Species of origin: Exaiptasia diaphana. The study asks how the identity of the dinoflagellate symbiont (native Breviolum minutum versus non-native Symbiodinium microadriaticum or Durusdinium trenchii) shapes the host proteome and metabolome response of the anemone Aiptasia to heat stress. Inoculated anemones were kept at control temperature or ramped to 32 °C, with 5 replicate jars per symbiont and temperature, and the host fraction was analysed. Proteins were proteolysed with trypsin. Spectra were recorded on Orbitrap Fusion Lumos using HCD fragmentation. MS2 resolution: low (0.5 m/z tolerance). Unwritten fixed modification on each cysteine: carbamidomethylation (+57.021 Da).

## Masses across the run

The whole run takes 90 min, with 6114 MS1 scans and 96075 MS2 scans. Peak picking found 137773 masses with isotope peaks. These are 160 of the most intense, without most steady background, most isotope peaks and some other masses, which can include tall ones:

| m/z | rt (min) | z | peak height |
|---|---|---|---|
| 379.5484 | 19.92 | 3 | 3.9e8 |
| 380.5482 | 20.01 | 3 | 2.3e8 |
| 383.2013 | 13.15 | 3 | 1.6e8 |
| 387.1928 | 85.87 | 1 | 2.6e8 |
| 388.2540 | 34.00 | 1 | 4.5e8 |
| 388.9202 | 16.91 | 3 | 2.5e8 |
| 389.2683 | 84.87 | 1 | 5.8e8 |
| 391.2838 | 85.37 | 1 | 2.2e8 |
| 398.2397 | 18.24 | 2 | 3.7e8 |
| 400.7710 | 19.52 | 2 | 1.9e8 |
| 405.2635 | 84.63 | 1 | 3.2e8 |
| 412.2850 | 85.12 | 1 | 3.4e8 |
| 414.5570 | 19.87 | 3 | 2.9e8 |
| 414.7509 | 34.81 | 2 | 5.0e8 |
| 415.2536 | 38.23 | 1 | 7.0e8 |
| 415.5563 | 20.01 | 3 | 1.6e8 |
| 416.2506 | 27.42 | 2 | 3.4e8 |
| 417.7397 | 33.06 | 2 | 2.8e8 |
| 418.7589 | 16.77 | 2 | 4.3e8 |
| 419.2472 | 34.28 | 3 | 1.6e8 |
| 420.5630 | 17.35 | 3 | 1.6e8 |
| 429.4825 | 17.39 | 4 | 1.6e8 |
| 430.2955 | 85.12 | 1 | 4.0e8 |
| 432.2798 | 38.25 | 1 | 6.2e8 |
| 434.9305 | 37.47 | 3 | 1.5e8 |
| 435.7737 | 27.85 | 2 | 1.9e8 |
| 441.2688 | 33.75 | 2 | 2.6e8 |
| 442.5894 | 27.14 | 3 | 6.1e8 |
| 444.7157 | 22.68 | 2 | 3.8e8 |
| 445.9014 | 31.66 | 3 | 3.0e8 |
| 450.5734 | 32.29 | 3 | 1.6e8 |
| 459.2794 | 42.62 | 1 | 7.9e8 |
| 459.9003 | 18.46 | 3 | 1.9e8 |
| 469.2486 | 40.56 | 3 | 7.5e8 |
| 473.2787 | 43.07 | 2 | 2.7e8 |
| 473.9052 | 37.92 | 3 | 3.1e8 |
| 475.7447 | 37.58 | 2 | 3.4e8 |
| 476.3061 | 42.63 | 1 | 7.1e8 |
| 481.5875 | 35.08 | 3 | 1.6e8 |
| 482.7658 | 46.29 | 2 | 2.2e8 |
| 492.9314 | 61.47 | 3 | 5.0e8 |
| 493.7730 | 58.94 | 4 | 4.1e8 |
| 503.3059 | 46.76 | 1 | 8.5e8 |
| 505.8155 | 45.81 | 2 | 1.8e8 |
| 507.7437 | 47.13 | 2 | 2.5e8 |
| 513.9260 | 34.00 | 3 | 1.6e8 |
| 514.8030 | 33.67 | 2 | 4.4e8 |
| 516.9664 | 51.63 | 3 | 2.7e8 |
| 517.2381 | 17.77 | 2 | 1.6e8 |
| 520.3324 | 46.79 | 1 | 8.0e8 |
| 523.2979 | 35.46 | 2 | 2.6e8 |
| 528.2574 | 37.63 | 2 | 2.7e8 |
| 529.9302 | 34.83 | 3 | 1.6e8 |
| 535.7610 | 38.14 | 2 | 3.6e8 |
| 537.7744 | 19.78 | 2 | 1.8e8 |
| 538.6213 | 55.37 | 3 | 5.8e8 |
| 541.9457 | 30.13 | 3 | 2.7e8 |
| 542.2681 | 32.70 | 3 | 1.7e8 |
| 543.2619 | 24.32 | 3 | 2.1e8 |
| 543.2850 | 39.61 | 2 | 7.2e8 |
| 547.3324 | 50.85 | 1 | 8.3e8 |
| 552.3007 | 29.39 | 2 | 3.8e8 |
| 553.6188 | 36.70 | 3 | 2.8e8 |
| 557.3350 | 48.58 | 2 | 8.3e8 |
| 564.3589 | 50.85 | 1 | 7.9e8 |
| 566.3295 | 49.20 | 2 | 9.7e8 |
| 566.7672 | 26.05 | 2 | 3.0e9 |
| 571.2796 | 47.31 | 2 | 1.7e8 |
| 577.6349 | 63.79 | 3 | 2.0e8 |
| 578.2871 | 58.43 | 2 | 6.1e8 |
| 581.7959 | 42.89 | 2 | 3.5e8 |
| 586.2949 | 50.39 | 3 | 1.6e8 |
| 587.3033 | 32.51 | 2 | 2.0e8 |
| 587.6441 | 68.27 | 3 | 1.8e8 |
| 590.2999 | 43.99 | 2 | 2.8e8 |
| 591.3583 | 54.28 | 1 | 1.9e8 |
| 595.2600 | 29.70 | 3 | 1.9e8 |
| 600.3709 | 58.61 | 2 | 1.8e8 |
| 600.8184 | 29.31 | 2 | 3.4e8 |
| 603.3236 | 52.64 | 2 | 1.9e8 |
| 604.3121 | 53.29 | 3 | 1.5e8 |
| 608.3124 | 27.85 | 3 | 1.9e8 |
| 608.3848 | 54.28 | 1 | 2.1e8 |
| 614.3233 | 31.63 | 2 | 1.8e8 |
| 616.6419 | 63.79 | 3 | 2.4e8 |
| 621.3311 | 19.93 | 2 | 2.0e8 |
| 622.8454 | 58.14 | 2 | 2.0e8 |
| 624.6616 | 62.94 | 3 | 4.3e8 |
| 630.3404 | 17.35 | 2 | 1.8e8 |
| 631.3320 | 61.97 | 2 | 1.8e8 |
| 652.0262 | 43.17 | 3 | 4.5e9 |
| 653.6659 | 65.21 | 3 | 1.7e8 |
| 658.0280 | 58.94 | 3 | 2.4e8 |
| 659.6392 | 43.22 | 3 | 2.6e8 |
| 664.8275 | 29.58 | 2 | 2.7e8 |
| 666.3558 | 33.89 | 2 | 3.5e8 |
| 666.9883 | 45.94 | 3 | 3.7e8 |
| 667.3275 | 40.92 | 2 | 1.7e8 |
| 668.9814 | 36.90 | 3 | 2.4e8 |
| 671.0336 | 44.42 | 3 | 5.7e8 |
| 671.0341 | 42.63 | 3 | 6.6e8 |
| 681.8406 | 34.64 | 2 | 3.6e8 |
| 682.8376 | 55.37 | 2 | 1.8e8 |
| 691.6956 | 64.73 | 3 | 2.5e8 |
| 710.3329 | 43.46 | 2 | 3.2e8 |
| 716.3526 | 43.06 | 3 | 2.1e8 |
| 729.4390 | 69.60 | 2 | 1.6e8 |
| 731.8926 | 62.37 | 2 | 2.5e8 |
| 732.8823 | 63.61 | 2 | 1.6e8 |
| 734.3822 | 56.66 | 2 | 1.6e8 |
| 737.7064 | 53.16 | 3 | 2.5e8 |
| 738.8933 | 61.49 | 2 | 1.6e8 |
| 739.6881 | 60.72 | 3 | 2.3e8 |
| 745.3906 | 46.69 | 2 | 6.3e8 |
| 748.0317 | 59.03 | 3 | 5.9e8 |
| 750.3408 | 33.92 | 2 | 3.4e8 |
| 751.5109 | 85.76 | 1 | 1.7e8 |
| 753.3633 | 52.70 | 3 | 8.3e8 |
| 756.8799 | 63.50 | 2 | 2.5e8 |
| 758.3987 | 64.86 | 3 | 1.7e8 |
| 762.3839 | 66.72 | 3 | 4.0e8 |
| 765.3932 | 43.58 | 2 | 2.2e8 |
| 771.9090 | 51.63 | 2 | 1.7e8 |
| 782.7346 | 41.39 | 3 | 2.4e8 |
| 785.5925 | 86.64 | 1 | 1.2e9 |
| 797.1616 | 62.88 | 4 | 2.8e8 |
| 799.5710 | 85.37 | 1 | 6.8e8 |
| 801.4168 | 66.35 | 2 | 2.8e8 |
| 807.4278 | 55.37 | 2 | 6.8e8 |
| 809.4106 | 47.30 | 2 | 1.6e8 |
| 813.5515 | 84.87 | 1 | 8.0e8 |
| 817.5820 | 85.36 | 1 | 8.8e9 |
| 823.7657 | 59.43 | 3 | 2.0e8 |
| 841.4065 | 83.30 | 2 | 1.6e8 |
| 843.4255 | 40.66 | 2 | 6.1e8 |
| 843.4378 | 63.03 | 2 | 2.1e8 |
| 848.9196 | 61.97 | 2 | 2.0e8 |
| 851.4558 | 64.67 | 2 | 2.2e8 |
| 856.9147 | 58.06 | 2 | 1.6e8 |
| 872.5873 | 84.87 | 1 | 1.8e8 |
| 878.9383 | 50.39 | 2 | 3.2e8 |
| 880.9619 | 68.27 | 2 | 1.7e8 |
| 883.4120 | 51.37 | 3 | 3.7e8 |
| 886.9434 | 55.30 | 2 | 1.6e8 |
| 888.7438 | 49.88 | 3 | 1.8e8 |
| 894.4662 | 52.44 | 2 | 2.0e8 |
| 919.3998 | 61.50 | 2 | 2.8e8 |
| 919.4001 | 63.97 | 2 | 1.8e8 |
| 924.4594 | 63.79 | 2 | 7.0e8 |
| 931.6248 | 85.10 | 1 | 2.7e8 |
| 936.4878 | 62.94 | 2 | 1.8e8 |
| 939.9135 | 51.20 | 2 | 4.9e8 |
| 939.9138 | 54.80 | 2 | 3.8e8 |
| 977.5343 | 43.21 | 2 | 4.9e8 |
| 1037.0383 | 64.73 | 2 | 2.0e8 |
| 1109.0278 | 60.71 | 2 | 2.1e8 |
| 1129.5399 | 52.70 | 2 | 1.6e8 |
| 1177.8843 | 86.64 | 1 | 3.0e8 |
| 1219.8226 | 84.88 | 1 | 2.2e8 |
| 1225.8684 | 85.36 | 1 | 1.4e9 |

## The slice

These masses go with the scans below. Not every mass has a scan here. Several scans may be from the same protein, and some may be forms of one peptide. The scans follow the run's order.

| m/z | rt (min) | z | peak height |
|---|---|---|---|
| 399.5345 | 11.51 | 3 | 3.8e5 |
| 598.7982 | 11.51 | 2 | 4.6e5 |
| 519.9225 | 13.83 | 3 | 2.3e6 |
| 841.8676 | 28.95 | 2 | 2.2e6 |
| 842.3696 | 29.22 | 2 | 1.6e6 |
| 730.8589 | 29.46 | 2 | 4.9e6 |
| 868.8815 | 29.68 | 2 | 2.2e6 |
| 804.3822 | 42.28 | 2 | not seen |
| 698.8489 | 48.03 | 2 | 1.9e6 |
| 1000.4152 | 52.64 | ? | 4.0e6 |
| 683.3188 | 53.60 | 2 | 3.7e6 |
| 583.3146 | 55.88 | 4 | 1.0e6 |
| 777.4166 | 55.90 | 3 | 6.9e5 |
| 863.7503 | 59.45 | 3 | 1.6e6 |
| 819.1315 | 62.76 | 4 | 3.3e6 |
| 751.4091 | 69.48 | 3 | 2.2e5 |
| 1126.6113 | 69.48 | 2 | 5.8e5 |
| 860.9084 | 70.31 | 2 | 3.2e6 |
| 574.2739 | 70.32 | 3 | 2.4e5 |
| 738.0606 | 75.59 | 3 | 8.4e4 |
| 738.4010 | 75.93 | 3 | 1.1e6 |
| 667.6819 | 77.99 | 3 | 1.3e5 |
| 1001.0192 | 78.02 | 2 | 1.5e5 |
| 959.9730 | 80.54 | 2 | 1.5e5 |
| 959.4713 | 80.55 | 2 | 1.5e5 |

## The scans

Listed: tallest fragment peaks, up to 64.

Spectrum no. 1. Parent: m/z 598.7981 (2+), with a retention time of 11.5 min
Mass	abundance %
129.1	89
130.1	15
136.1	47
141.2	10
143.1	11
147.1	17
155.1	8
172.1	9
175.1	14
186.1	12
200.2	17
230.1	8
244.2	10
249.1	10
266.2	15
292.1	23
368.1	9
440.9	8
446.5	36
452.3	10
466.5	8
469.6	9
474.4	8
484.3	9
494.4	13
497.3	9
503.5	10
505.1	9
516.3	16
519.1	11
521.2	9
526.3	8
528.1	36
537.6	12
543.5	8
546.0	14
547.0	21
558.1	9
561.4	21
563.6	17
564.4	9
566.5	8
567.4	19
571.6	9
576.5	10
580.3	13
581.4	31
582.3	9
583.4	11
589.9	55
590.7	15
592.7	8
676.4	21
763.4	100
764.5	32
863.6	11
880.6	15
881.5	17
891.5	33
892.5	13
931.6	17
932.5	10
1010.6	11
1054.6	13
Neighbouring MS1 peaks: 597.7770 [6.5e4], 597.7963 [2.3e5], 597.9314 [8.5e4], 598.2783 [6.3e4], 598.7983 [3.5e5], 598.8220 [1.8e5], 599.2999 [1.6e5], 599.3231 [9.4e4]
Best match: AAYKSDSEAVR
Conf.: very high
Close rivals: none in contention
Protein: Uncharacterized protein (A0A913X6W1)
Matched peaks: {"y_7": 763.4, "prec-H2O^2": 589.9, "imm. Y": 136.1, "y_9^2": 528.1, "y_8^2": 446.5, "y_8": 891.5, "y_7 isotope": 764.5, "y_5": 561.4, "y_6": 676.4, "y_10^2": 563.6, "y_1": 175.1, "y_9": 1054.6, "y_8 isotope": 892.5, "b_2": 143.1, "b_5": 521.2, "y_4": 474.4, "y_5-H2O": 543.5}

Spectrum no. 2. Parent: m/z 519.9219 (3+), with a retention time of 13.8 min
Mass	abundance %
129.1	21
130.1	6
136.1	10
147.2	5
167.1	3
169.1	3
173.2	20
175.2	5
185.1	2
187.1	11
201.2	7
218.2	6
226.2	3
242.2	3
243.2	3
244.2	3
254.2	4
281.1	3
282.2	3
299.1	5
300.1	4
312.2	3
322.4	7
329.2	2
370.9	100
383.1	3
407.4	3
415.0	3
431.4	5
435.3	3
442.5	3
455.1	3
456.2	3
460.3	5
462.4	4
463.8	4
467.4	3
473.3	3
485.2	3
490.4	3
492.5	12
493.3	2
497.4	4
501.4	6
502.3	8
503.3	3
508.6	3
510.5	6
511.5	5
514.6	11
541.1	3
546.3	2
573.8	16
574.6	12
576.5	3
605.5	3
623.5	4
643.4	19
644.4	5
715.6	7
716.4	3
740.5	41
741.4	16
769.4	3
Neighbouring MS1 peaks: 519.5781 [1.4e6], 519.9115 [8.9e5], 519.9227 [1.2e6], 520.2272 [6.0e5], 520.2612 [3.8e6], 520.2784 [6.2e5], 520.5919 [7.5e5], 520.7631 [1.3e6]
Best match: KYDKDGNNYIEAK
Conf.: high
Close rivals: none in contention
Protein: EF-hand domain-containing protein (A0A913YMN2)
Matched peaks: {"y_1-H2O": 129.1, "imm. Y": 136.1, "y_2": 218.2, "y_1": 147.2, "y_4": 460.3, "y_5": 623.5}

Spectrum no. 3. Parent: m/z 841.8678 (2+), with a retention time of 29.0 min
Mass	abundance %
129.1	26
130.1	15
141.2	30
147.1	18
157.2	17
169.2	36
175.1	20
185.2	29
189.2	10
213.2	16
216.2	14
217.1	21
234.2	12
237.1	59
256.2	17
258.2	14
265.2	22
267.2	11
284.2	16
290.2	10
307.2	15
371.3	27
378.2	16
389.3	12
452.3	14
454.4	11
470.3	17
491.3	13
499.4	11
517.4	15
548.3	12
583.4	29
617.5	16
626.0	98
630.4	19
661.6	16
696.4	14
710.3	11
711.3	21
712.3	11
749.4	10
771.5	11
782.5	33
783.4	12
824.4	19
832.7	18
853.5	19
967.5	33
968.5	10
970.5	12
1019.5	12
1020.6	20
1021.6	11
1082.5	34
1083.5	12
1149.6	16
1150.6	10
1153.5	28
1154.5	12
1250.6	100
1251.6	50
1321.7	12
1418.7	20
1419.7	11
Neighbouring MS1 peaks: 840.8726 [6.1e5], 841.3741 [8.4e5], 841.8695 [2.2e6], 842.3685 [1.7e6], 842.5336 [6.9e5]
Best match: TYPAPADNAAYEEDR
Conf.: very high
Close rivals: none in contention
Protein: Uncharacterized protein (A0A913X6W1)
Matched peaks: {"y_11": 1250.6, "y_11^2": 626.0, "a_2": 237.1, "y_11 isotope": 1251.6, "y_9": 1082.5, "y_8": 967.5, "y_6": 782.5, "b_6-H2O": 583.4, "y_10": 1153.5, "b_2": 265.2, "y_5": 711.3, "y_1": 175.1, "y_13": 1418.7, "y_7": 853.5, "y_1-H2O": 157.2, "y_12^2": 661.6, "y_9 isotope": 1083.5, "y_10 isotope": 1154.5, "y_12": 1321.7, "y_4": 548.3, "y_6 isotope": 783.4, "y_5 isotope": 712.3, "y_13 isotope": 1419.7, "y_8 isotope": 968.5, "y_2": 290.2}

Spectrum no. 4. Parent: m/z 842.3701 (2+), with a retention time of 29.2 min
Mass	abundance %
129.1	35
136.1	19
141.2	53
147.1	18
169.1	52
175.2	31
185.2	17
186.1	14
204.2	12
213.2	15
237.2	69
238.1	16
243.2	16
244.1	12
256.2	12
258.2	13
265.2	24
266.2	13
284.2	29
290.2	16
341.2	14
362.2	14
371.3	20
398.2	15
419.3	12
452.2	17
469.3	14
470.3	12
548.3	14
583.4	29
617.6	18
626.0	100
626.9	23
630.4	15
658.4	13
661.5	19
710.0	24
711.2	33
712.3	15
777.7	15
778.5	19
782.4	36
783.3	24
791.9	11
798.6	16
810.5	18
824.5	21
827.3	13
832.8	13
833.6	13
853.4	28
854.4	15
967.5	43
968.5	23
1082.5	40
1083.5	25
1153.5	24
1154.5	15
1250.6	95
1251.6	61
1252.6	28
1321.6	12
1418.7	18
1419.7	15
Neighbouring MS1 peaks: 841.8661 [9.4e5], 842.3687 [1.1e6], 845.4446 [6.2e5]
Best match: TYPAPADNAAYEEDR with an M+1 precursor
Conf.: very high
Close rivals: none in contention
Protein: Uncharacterized protein (A0A913X6W1)
Matched peaks: {"y_11^2": 626.0, "y_11": 1250.6, "a_2": 237.2, "y_11 isotope": 1251.6, "y_8": 967.5, "y_9": 1082.5, "y_6": 782.4, "y_5": 711.2, "y_1": 175.2, "b_6-H2O": 583.4, "y_7": 853.4, "y_9 isotope": 1083.5, "y_13^2": 710.0, "y_10": 1153.5, "b_2": 265.2, "y_6 isotope": 783.3, "y_8 isotope": 968.5, "imm. Y": 136.1, "y_12^2": 661.5, "y_13": 1418.7, "y_2": 290.2, "y_5 isotope": 712.3, "y_7 isotope": 854.4, "y_10 isotope": 1154.5, "y_13 isotope": 1419.7, "y_4": 548.3, "b_3": 362.2, "y_3": 419.3, "y_12": 1321.6}

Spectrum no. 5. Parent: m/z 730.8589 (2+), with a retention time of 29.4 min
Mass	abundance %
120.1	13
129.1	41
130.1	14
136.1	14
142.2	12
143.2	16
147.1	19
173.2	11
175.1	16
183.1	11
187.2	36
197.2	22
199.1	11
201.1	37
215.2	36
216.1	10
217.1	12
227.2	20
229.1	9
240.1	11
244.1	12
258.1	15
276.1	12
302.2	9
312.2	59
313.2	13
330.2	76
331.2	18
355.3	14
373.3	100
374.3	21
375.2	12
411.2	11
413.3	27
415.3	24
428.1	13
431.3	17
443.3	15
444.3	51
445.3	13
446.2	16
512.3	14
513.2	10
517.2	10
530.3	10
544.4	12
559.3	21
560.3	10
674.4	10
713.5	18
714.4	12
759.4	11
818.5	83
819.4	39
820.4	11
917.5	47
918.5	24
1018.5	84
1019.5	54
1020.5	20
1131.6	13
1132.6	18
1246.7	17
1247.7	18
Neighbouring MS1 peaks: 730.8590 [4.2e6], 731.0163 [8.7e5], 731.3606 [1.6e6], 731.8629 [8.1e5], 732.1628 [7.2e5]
Best match: ITDITVSGDDAPEK
Conf.: very high
Close rivals: none in contention
Protein: Uncharacterized protein (A0A913X6W1)
Matched peaks: {"y_3": 373.3, "y_10": 1018.5, "y_8": 818.5, "b_3": 330.2, "b_3-H2O": 312.2, "y_10 isotope": 1019.5, "y_4": 444.3, "y_9": 917.5, "y_1-H2O": 129.1, "y_8 isotope": 819.4, "a_2": 187.2, "b_2": 215.2, "a_4": 415.3, "y_9 isotope": 918.5, "b_2-H2O": 197.2, "y_3 isotope": 374.3, "y_5": 559.3, "y_1": 147.1, "y_12": 1246.7, "b_4": 443.3, "y_3-H2O": 355.3, "y_11": 1131.6, "y_4 isotope": 445.3, "b_5": 544.4, "y_2": 276.1, "y_6": 674.4, "y_5 isotope": 560.3, "a_3": 302.2}

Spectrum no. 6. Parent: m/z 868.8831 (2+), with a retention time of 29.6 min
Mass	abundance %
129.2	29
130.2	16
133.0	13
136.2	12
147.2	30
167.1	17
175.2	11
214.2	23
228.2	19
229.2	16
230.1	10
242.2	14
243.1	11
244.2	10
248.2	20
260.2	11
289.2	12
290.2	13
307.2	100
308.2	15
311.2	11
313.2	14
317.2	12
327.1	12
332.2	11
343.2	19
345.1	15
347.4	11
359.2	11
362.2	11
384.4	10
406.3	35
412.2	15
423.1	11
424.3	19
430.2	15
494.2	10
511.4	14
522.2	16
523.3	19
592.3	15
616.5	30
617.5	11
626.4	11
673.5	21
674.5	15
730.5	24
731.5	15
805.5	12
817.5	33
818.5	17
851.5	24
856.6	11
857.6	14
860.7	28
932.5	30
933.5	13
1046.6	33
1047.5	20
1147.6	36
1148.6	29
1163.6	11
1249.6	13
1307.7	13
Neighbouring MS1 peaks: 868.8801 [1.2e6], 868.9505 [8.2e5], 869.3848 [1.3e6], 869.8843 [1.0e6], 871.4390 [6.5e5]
Best match: GGIDSCTNDSGGPLVCK
Conf.: very high
Close rivals: none in contention
Protein: Peptidase S1 domain-containing protein (A0A913Y1R1)
Matched peaks: {"y_2": 307.2, "y_11": 1147.6, "y_3": 406.3, "y_10": 1046.6, "y_8": 817.5, "y_9": 932.5, "y_5": 616.5, "y_1": 147.2, "y_11 isotope": 1148.6, "y_1-H2O": 129.2, "y_7": 730.5, "y_6": 673.5, "y_10 isotope": 1047.5, "b_3": 228.2, "b_4": 343.2, "y_8 isotope": 818.5, "y_7 isotope": 731.5, "b_5-H2O": 412.2, "b_5": 430.2, "y_12": 1307.7, "y_2-NH3": 290.2, "y_9 isotope": 933.5, "y_2-H2O": 289.2, "y_5 isotope": 617.5}

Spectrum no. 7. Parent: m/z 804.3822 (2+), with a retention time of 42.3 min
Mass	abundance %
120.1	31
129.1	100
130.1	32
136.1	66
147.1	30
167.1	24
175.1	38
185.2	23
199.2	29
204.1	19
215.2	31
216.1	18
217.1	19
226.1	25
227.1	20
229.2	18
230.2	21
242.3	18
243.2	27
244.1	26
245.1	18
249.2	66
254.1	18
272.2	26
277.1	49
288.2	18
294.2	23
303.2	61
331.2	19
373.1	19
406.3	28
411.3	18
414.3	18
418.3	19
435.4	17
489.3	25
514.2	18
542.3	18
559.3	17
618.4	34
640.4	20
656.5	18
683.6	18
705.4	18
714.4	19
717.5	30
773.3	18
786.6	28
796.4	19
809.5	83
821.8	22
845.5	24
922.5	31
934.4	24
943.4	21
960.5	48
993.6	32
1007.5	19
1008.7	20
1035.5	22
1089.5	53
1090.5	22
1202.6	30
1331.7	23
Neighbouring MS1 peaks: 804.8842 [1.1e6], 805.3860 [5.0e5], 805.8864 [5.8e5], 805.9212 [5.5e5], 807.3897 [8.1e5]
Best match: YLEIEDQVEADQR
Conf.: very high
Close rivals: none in contention
Protein: RH1 domain-containing protein (A0A913XWW8)
Matched peaks: {"a_2": 249.2, "y_2": 303.2, "y_9": 1089.5, "b_2": 277.1, "y_8": 960.5, "y_1": 175.1, "y_5": 618.4, "y_10": 1202.6, "y_6": 717.5, "b_3": 406.3, "y_4": 489.3, "y_7": 845.5, "y_11": 1331.7, "y_9 isotope": 1090.5, "y_8-NH3": 943.4, "y_3": 418.3}

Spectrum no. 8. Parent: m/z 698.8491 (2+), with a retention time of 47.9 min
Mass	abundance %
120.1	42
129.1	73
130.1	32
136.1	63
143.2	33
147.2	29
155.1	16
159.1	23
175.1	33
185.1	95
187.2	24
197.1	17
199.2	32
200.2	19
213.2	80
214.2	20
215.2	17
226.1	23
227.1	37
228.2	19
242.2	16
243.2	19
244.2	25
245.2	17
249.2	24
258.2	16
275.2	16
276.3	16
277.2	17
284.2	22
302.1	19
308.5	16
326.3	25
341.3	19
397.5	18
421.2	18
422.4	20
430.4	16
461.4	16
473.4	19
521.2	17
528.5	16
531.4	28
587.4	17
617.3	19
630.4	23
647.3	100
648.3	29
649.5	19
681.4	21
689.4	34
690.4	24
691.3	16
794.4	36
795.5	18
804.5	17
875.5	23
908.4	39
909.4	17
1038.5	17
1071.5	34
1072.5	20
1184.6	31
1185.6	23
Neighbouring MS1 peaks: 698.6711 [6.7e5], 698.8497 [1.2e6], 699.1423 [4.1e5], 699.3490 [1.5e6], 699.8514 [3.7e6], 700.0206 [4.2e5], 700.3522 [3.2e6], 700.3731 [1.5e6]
Best match: LVLYNFPENCK
Conf.: very high
Close rivals: none in contention
Protein: Uncharacterized protein (A0A913X6W1)
Matched peaks: {"y_5": 647.3, "a_2": 185.1, "b_2": 213.2, "y_1-H2O": 129.1, "imm. Y": 136.1, "imm. F": 120.1, "y_7": 908.4, "y_6": 794.4, "y_8": 1071.5, "y_9": 1184.6, "y_5 isotope": 648.3, "y_1": 147.2, "b_3": 326.3, "y_9 isotope": 1185.6, "y_8 isotope": 1072.5, "y_3": 421.2, "y_6 isotope": 795.5, "y_7 isotope": 909.4, "a_4": 461.4}

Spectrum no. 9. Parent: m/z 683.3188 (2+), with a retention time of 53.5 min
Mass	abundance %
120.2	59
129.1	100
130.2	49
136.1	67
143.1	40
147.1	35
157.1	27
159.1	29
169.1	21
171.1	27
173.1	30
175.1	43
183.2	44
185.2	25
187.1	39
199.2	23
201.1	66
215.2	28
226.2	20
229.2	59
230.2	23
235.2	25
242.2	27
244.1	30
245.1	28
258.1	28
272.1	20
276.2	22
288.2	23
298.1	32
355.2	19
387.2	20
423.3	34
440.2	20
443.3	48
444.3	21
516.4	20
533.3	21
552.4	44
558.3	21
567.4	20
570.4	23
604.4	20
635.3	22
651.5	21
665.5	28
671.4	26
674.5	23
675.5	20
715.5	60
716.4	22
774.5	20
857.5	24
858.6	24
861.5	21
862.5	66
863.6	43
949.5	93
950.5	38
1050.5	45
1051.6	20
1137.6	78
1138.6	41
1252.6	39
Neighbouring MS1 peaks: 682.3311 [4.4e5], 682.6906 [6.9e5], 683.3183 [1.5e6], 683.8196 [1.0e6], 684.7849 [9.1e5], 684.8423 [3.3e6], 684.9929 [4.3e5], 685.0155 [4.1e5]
Best match: LDSTSFYETFR
Conf.: very high
Close rivals: none in contention
Protein: EF-hand domain-containing protein (A0A913YMN2)
Matched peaks: {"y_7": 949.5, "y_9": 1137.6, "imm. Y": 136.1, "a_2": 201.1, "y_6": 862.5, "y_5": 715.5, "imm. F": 120.2, "b_2": 229.2, "y_8": 1050.5, "y_4": 552.4, "y_1": 175.1, "y_6 isotope": 863.6, "y_9 isotope": 1138.6, "y_10": 1252.6, "y_7 isotope": 950.5, "y_3": 423.3, "b_3-H2O": 298.1, "y_1-H2O": 157.1, "a_3": 288.2, "prec-H2O^2": 674.5, "y_5 isotope": 716.4, "y_8 isotope": 1051.6}

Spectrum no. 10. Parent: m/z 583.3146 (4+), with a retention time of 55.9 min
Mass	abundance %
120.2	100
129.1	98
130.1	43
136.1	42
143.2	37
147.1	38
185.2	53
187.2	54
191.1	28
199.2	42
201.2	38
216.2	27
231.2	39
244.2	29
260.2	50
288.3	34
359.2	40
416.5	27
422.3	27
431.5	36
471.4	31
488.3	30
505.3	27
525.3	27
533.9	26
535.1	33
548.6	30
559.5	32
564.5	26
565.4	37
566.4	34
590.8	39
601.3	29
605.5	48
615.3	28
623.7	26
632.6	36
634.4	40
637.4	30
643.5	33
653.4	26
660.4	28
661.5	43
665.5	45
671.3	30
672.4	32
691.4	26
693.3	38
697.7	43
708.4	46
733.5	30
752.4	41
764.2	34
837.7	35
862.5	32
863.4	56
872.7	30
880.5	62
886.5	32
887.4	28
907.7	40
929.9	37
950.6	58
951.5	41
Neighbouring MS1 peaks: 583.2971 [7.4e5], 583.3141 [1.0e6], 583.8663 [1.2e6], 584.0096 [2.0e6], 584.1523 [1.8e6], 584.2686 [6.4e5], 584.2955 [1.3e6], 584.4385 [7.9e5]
Best match: IIKHPDFNTNTVDYDIALLK
Conf.: high
Close rivals: none in contention
Protein: Peptidase S1 domain-containing protein (A0A913Y1R1)
Matched peaks: {"imm. F": 120.2, "y_1-H2O": 129.1, "y_8": 950.6, "y_2": 260.2, "a_2": 199.2, "imm. Y": 136.1, "y_8 isotope": 951.5, "b_10^2": 590.8, "y_1": 147.1, "y_6": 672.4, "y_9^2": 525.3, "b_17^3 or y_17-H2O^3": 653.4, "b_12^2 or b_18^3": 691.4, "b_9^2": 533.9}

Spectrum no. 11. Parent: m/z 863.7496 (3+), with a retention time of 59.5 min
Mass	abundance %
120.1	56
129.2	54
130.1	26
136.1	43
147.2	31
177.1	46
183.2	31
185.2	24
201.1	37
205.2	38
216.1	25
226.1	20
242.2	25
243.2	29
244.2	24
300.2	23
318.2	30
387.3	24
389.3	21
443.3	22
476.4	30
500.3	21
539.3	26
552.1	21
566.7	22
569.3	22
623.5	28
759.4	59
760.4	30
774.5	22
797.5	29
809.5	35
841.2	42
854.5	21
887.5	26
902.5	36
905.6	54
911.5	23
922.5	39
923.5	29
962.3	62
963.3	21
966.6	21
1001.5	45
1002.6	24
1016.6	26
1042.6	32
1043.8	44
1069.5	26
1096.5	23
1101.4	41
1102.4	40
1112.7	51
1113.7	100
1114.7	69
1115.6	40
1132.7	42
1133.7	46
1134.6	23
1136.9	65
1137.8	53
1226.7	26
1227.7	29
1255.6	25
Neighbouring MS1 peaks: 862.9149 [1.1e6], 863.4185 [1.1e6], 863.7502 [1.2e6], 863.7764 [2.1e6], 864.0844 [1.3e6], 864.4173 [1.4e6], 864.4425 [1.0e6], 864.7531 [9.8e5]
Best match: GFIADYLEFYEEPKKPADEAEK
Conf.: very high
Close rivals: none in contention
Protein: EF-hand domain-containing protein (A0A913YMN2)
Matched peaks: {"y_19^2": 1136.9, "y_16^2": 962.3, "y_7": 759.4, "imm. F": 120.1, "y_15^2": 905.6, "y_1-H2O": 129.2, "y_10": 1112.7, "a_2": 177.1, "y_17^2": 1043.8, "imm. Y": 136.1, "y_14^2": 841.2, "y_18^2": 1101.4, "b_2": 205.2, "y_1": 147.2, "y_4": 476.4, "b_3": 318.2, "y_7 isotope": 760.4, "y_8": 887.5, "b_3-H2O": 300.2, "b_4": 389.3}

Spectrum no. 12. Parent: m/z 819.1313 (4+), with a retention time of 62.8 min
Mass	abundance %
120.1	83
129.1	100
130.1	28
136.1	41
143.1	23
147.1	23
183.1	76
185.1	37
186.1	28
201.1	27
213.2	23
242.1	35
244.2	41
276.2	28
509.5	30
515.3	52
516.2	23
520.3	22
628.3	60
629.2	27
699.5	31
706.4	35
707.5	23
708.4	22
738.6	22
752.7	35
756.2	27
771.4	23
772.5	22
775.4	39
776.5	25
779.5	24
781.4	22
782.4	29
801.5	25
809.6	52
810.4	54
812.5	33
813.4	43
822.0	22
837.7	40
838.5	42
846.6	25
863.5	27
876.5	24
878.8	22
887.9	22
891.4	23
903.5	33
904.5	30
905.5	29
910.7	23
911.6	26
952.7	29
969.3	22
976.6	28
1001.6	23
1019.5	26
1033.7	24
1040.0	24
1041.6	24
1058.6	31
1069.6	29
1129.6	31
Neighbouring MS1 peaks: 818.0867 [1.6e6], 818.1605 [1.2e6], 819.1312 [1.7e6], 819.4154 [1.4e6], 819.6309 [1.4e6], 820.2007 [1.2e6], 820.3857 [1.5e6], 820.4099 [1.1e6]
Best match: no confident match

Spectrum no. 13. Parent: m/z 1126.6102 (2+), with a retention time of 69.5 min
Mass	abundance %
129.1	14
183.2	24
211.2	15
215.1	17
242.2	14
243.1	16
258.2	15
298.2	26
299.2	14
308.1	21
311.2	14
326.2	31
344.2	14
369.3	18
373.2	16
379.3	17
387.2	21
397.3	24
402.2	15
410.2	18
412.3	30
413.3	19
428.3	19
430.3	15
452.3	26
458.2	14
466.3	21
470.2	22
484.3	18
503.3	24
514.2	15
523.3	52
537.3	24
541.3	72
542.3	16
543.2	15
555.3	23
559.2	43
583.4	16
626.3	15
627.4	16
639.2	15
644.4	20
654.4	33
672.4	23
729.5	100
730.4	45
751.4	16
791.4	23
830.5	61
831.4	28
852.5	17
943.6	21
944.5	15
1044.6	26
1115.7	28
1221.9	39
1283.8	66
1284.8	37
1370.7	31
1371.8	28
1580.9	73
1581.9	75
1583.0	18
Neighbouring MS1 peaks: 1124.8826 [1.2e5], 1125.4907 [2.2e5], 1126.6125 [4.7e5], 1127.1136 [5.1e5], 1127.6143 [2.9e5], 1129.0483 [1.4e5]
Best match: ELTASGIPISPAATITPEGWLK
Conf.: very high
Close rivals: none in contention
Protein: Uncharacterized protein (A0A913YSV5)
Matched peaks: {"y_6": 729.5, "y_15 isotope": 1581.9, "y_15": 1580.9, "b_6-H2O": 541.3, "y_12": 1283.8, "y_7": 830.5, "y_6 isotope": 730.4, "b_6": 559.2, "y_12 isotope": 1284.8, "b_7-H2O": 654.4, "b_3-H2O": 326.2, "y_13": 1370.7, "y_7 isotope": 831.4, "y_13 isotope": 1371.8, "y_10": 1115.7, "y_9": 1044.6, "y_4": 503.3, "b_4-H2O": 397.3, "b_7": 672.4, "y_8": 943.6, "a_4": 387.2, "a_7": 644.4, "y_3-H2O": 428.3, "b_5-H2O": 484.3, "a_2": 215.1, "b_6-H2O isotope": 542.3, "b_2": 243.1, "b_8-H2O": 751.4, "y_8 isotope": 944.5, "y_2-H2O": 242.2, "y_1-H2O": 129.1, "b_3": 344.2}

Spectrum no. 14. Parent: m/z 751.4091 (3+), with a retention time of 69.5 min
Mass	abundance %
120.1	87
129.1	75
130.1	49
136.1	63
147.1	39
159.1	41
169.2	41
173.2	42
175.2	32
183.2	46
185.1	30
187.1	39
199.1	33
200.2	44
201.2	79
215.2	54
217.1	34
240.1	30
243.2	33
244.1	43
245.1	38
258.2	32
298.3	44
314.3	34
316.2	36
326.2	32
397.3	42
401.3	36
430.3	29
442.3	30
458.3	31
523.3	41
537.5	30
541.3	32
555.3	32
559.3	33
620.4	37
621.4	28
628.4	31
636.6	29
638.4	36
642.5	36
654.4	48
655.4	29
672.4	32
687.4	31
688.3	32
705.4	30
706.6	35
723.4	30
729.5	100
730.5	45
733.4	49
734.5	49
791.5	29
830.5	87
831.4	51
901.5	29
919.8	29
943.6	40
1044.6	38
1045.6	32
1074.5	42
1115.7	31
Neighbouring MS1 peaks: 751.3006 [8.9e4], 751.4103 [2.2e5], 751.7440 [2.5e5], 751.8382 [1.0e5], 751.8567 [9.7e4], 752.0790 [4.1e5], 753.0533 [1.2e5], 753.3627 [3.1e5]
Same neutral mass as scan 13, at another charge and at about the same time. Recurring here: scan 13's b_2, b_6, b_7, y_6, y_7, y_8, y_9 and y_10.
Best match: ELTASGIPISPAATITPEGWLK
Conf.: very high
Close rivals: none in contention
Protein: Uncharacterized protein (A0A913YSV5)
Matched peaks: {"y_6": 729.5, "y_7": 830.5, "y_1-H2O": 129.1, "a_2": 215.2, "y_7 isotope": 831.4, "y_6 isotope": 730.5, "imm. W": 159.1, "y_8": 943.6, "y_1": 147.1, "y_9": 1044.6, "a_3": 316.2, "y_12^2": 642.5, "b_2": 243.2, "b_6": 559.3, "b_7": 672.4, "y_9 isotope": 1045.6, "y_10": 1115.7, "y_18^2": 919.8}

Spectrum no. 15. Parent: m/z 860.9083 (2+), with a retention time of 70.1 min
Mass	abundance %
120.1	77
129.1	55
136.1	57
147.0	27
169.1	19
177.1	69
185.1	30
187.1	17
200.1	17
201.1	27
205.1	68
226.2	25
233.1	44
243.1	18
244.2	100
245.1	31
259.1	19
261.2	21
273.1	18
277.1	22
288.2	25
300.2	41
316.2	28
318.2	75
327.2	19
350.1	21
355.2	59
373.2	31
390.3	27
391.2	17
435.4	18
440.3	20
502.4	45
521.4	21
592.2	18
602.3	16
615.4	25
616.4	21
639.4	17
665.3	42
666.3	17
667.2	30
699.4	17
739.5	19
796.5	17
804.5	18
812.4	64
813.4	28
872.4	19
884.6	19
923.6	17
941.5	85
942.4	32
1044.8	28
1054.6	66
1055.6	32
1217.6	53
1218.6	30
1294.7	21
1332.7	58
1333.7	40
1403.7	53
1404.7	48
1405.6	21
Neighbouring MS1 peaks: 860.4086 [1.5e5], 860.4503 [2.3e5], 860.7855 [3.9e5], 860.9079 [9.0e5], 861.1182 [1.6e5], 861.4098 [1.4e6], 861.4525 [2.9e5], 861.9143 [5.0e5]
Compared with scan 11, the neutral mass is about 868.42 Da lighter. The peaks in common include scan 11's b_2, b_3 and y_1. Moved by the same mass: scan 11's y_10 to 244.2 (y_2 here).
Best match: GFIADYLEFYEEPK
Conf.: very high
Close rivals: none in contention
Protein: EF-hand domain-containing protein (A0A913YMN2)
Matched peaks: {"y_2": 244.2, "y_7": 941.5, "imm. F": 120.1, "b_3": 318.2, "a_2": 177.1, "b_2": 205.1, "y_8": 1054.6, "y_6": 812.4, "y_3-H2O": 355.2, "y_10": 1332.7, "imm. Y": 136.1, "y_1-H2O": 129.1, "y_9": 1217.6, "y_11": 1403.7, "y_11 isotope": 1404.7, "y_4": 502.4, "y_5": 665.3, "b_3-H2O": 300.2, "y_10 isotope": 1333.7, "y_8 isotope": 1055.6, "y_7 isotope": 942.4, "y_3": 373.2, "b_6 or y_10^2": 667.2, "y_9 isotope": 1218.6, "y_6 isotope": 813.4, "y_1": 147.0, "y_2-H2O": 226.2, "y_5 isotope": 666.3, "b_2-H2O": 187.1, "a_6": 639.4}

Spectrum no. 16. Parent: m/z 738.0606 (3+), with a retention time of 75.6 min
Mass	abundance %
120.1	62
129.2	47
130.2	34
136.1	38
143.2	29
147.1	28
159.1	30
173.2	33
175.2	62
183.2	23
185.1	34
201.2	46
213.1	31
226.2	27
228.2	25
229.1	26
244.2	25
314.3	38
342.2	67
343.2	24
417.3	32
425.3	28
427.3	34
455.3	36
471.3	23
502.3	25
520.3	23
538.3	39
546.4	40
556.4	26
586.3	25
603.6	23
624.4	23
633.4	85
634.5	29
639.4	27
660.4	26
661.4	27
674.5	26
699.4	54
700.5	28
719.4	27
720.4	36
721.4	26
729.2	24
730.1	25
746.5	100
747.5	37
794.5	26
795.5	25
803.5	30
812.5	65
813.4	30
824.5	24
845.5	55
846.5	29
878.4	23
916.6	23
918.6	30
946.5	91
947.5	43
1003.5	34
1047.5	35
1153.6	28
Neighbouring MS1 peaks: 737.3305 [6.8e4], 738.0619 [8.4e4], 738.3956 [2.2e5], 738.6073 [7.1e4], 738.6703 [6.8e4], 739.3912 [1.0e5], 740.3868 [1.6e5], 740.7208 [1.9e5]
Best match: DNKIDIIPDEITVLSELER
Conf.: very high
Close rivals: none in contention
Protein: Leucine-rich repeat-containing protein 40 (A0A913XE52)
Matched peaks: {"y_6": 746.5, "y_8": 946.5, "y_5": 633.4, "b_7": 812.5, "y_1": 175.2, "y_7": 845.5, "b_6": 699.4, "y_8 isotope": 947.5, "y_4": 546.4, "y_6 isotope": 747.5, "b_8^2": 455.3, "y_3": 417.3, "b_2-NH3": 213.1, "b_7 isotope": 813.4, "y_5 isotope": 634.5, "y_7 isotope": 846.5, "b_6 isotope": 700.5, "b_10": 1153.6, "b_7-H2O": 794.5, "b_5": 586.3, "b_4": 471.3}

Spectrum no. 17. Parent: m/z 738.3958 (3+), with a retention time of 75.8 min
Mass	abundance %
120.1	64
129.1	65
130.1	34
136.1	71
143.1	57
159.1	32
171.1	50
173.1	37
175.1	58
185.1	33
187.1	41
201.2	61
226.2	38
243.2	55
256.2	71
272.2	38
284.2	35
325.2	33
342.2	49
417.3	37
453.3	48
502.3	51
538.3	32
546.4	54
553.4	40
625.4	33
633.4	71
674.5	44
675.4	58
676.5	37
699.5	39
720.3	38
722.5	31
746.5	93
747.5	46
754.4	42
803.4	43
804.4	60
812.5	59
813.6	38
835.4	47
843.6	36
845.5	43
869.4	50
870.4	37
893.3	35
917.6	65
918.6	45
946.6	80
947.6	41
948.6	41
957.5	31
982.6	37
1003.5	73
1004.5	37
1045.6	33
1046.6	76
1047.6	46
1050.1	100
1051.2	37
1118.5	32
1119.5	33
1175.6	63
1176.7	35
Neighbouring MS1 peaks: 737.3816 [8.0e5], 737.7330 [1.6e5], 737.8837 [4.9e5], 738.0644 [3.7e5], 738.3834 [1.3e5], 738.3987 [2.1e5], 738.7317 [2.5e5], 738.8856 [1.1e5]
Best match: DNKIDIIPDEITVLSELER with an M+1 precursor
Conf.: very high
Close rivals: none in contention
Protein: Leucine-rich repeat-containing protein 40 (A0A913XE52)
Matched peaks: {"y_6": 746.5, "y_8": 946.6, "y_5": 633.4, "b_7": 812.5, "y_1": 175.1, "y_4": 546.4, "y_6 isotope": 747.5, "y_7": 845.5, "y_8 isotope": 947.6, "b_6": 699.5, "b_7 isotope": 813.6, "y_3": 417.3}

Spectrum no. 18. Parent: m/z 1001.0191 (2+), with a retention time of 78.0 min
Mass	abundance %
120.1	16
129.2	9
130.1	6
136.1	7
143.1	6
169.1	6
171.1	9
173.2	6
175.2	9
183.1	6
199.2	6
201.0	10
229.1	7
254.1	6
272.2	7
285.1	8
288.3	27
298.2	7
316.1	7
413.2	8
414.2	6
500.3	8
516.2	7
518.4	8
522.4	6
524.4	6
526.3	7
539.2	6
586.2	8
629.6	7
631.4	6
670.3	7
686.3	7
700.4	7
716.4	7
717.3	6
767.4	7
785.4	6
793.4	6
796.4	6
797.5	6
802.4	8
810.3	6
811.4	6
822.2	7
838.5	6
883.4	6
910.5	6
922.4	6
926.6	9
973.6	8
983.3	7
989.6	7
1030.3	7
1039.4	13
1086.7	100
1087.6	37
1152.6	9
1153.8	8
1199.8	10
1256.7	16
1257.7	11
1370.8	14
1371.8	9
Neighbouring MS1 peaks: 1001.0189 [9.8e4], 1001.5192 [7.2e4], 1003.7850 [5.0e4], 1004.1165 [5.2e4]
Best match: IDSSDLNGLPCLSILDLR
Conf.: very high
Close rivals: none in contention
Protein: Leucine-rich repeat-containing protein 40 (A0A913XE52)
Matched peaks: {"y_9": 1086.7, "y_9 isotope": 1087.6, "y_2": 288.3, "y_11": 1256.7, "y_12": 1370.8, "y_11 isotope": 1257.7, "y_10": 1199.8, "a_2": 201.0, "y_1": 175.2, "y_12 isotope": 1371.8, "b_8": 802.4, "b_5-H2O": 500.3, "b_5": 518.4, "b_3-H2O": 298.2, "y_6": 716.4, "b_2": 229.1, "b_3": 316.1, "y_8": 989.6, "y_4": 516.2, "y_5": 629.6, "b_8-NH3": 785.4, "b_6": 631.4}

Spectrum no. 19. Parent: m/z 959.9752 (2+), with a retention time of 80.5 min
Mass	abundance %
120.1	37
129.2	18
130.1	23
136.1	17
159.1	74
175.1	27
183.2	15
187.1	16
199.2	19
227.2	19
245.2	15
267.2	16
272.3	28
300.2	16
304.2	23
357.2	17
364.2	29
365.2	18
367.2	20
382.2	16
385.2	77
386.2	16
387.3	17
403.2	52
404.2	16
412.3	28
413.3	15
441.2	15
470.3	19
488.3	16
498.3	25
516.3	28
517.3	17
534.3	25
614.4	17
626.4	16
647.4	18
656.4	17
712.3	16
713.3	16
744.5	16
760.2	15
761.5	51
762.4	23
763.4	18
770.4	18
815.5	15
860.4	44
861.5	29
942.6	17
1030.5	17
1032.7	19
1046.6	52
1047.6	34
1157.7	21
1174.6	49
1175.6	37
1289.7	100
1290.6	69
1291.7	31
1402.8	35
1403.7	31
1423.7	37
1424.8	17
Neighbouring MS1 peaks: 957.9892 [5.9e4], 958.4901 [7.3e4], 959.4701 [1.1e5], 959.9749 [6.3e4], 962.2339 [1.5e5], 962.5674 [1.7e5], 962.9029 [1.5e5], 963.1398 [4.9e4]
Best match: ESWLIDQWVNLTEER with an M+1 precursor
Conf.: very high
Close rivals: none in contention
Protein: Kinesin-like protein KIF13A (A0A913YII7)
Matched peaks: {"y_10": 1289.7, "b_3-H2O": 385.2, "imm. W": 159.1, "y_10 isotope": 1290.6, "y_8": 1046.6, "b_3": 403.2, "y_6": 761.5, "y_9": 1174.6, "y_7": 860.4, "y_9 isotope": 1175.6, "y_11": 1402.8, "y_8 isotope": 1047.6, "y_11 isotope": 1403.7, "y_7 isotope": 861.5, "b_4": 516.3, "y_1": 175.1, "y_4": 534.3, "b_4-H2O": 498.3, "y_2": 304.2, "y_6 isotope": 762.4, "b_9": 1157.7, "b_2-H2O": 199.2, "y_5": 647.4, "a_8": 1030.5, "b_3-H2O isotope": 386.2, "a_4": 488.3, "b_3 isotope": 404.2, "b_6": 744.5}

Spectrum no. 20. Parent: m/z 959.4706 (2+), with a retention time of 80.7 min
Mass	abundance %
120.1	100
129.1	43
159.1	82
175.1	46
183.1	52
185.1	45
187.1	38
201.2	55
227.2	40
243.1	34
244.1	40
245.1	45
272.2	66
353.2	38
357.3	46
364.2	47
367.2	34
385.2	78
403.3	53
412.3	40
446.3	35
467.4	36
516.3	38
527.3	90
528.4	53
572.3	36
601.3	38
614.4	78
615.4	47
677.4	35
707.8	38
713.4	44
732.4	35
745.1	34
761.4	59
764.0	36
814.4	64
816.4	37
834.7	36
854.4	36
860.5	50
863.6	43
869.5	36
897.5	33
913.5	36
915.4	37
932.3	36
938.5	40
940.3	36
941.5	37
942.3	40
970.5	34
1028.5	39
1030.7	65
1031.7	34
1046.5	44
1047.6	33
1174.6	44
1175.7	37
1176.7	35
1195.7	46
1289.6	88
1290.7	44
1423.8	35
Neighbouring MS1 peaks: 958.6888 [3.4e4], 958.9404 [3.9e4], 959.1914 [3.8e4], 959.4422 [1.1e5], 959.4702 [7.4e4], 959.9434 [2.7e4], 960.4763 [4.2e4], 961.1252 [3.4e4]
Best match: ESWLIDQWVNLTEER
Conf.: very high
Close rivals: none in contention
Protein: Kinesin-like protein KIF13A (A0A913YII7)
Matched peaks: {"y_10": 1289.6, "imm. W": 159.1, "b_3-H2O": 385.2, "y_6": 761.4, "b_3": 403.3, "y_7": 860.5, "y_1": 175.1, "y_9": 1174.6, "y_10 isotope": 1290.7, "y_8": 1046.5, "b_4": 516.3, "y_9 isotope": 1175.7, "b_7-H2O": 854.4, "y_8 isotope": 1047.6}

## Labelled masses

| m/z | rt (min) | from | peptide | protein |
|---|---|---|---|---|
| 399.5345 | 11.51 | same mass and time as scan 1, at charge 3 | AAYKSDSEAVR | Uncharacterized protein (A0A913X6W1) |
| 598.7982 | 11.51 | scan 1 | AAYKSDSEAVR | Uncharacterized protein (A0A913X6W1) |
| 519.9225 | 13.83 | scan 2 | KYDKDGNNYIEAK | EF-hand domain-containing protein (A0A913YMN2) |
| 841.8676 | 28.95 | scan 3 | TYPAPADNAAYEEDR | Uncharacterized protein (A0A913X6W1) |
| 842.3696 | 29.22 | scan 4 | TYPAPADNAAYEEDR with an M+1 precursor | Uncharacterized protein (A0A913X6W1) |
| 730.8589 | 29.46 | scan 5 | ITDITVSGDDAPEK | Uncharacterized protein (A0A913X6W1) |
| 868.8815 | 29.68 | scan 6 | GGIDSCTNDSGGPLVCK | Peptidase S1 domain-containing protein (A0A913Y1R1) |
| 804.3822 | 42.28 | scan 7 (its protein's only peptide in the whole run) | YLEIEDQVEADQR | RH1 domain-containing protein (A0A913XWW8) (rests on one peptide) |
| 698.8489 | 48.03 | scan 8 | LVLYNFPENCK | Uncharacterized protein (A0A913X6W1) |
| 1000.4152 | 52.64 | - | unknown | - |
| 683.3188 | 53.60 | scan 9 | LDSTSFYETFR | EF-hand domain-containing protein (A0A913YMN2) |
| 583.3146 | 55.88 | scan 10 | IIKHPDFNTNTVDYDIALLK | Peptidase S1 domain-containing protein (A0A913Y1R1) |
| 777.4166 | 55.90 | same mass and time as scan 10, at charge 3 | IIKHPDFNTNTVDYDIALLK | Peptidase S1 domain-containing protein (A0A913Y1R1) |
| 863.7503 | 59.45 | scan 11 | GFIADYLEFYEEPKKPADEAEK | EF-hand domain-containing protein (A0A913YMN2) |
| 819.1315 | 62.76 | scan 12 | unknown | - |
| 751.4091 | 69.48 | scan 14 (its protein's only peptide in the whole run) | ELTASGIPISPAATITPEGWLK | Uncharacterized protein (A0A913YSV5) (rests on one peptide) |
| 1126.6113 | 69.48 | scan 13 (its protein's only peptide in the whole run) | ELTASGIPISPAATITPEGWLK | Uncharacterized protein (A0A913YSV5) (rests on one peptide) |
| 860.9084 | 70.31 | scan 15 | GFIADYLEFYEEPK | EF-hand domain-containing protein (A0A913YMN2) |
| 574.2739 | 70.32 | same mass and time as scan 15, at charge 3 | GFIADYLEFYEEPK | EF-hand domain-containing protein (A0A913YMN2) |
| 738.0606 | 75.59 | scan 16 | DNKIDIIPDEITVLSELER | Leucine-rich repeat-containing protein 40 (A0A913XE52) |
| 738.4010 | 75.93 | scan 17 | DNKIDIIPDEITVLSELER with an M+1 precursor | Leucine-rich repeat-containing protein 40 (A0A913XE52) |
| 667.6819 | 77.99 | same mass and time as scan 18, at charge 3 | IDSSDLNGLPCLSILDLR | Leucine-rich repeat-containing protein 40 (A0A913XE52) |
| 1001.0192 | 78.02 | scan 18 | IDSSDLNGLPCLSILDLR | Leucine-rich repeat-containing protein 40 (A0A913XE52) |
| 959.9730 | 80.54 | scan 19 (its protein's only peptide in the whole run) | ESWLIDQWVNLTEER with an M+1 precursor | Kinesin-like protein KIF13A (A0A913YII7) (rests on one peptide) |
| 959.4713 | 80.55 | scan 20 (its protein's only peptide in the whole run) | ESWLIDQWVNLTEER | Kinesin-like protein KIF13A (A0A913YII7) (rests on one peptide) |

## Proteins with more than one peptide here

- Scans 1, 3, 4, 5 and 8: 4 peptides of Uncharacterized protein (A0A913X6W1). These scans cover residues 67-77, 134-147 and 196-221 of its 235 residues.
- Scans 2, 9, 11 and 15: 4 peptides of EF-hand domain-containing protein (A0A913YMN2). These scans cover residues 12-35 and 138-159 of its 366 residues.
- Scans 6 and 10: 2 peptides of Peptidase S1 domain-containing protein (A0A913Y1R1). These scans cover residues 113-132 and 210-226 of its 270 residues.
- Scans 16, 17 and 18: 2 peptides of Leucine-rich repeat-containing protein 40 (A0A913XE52). These scans cover residues 276-312 of its 608 residues.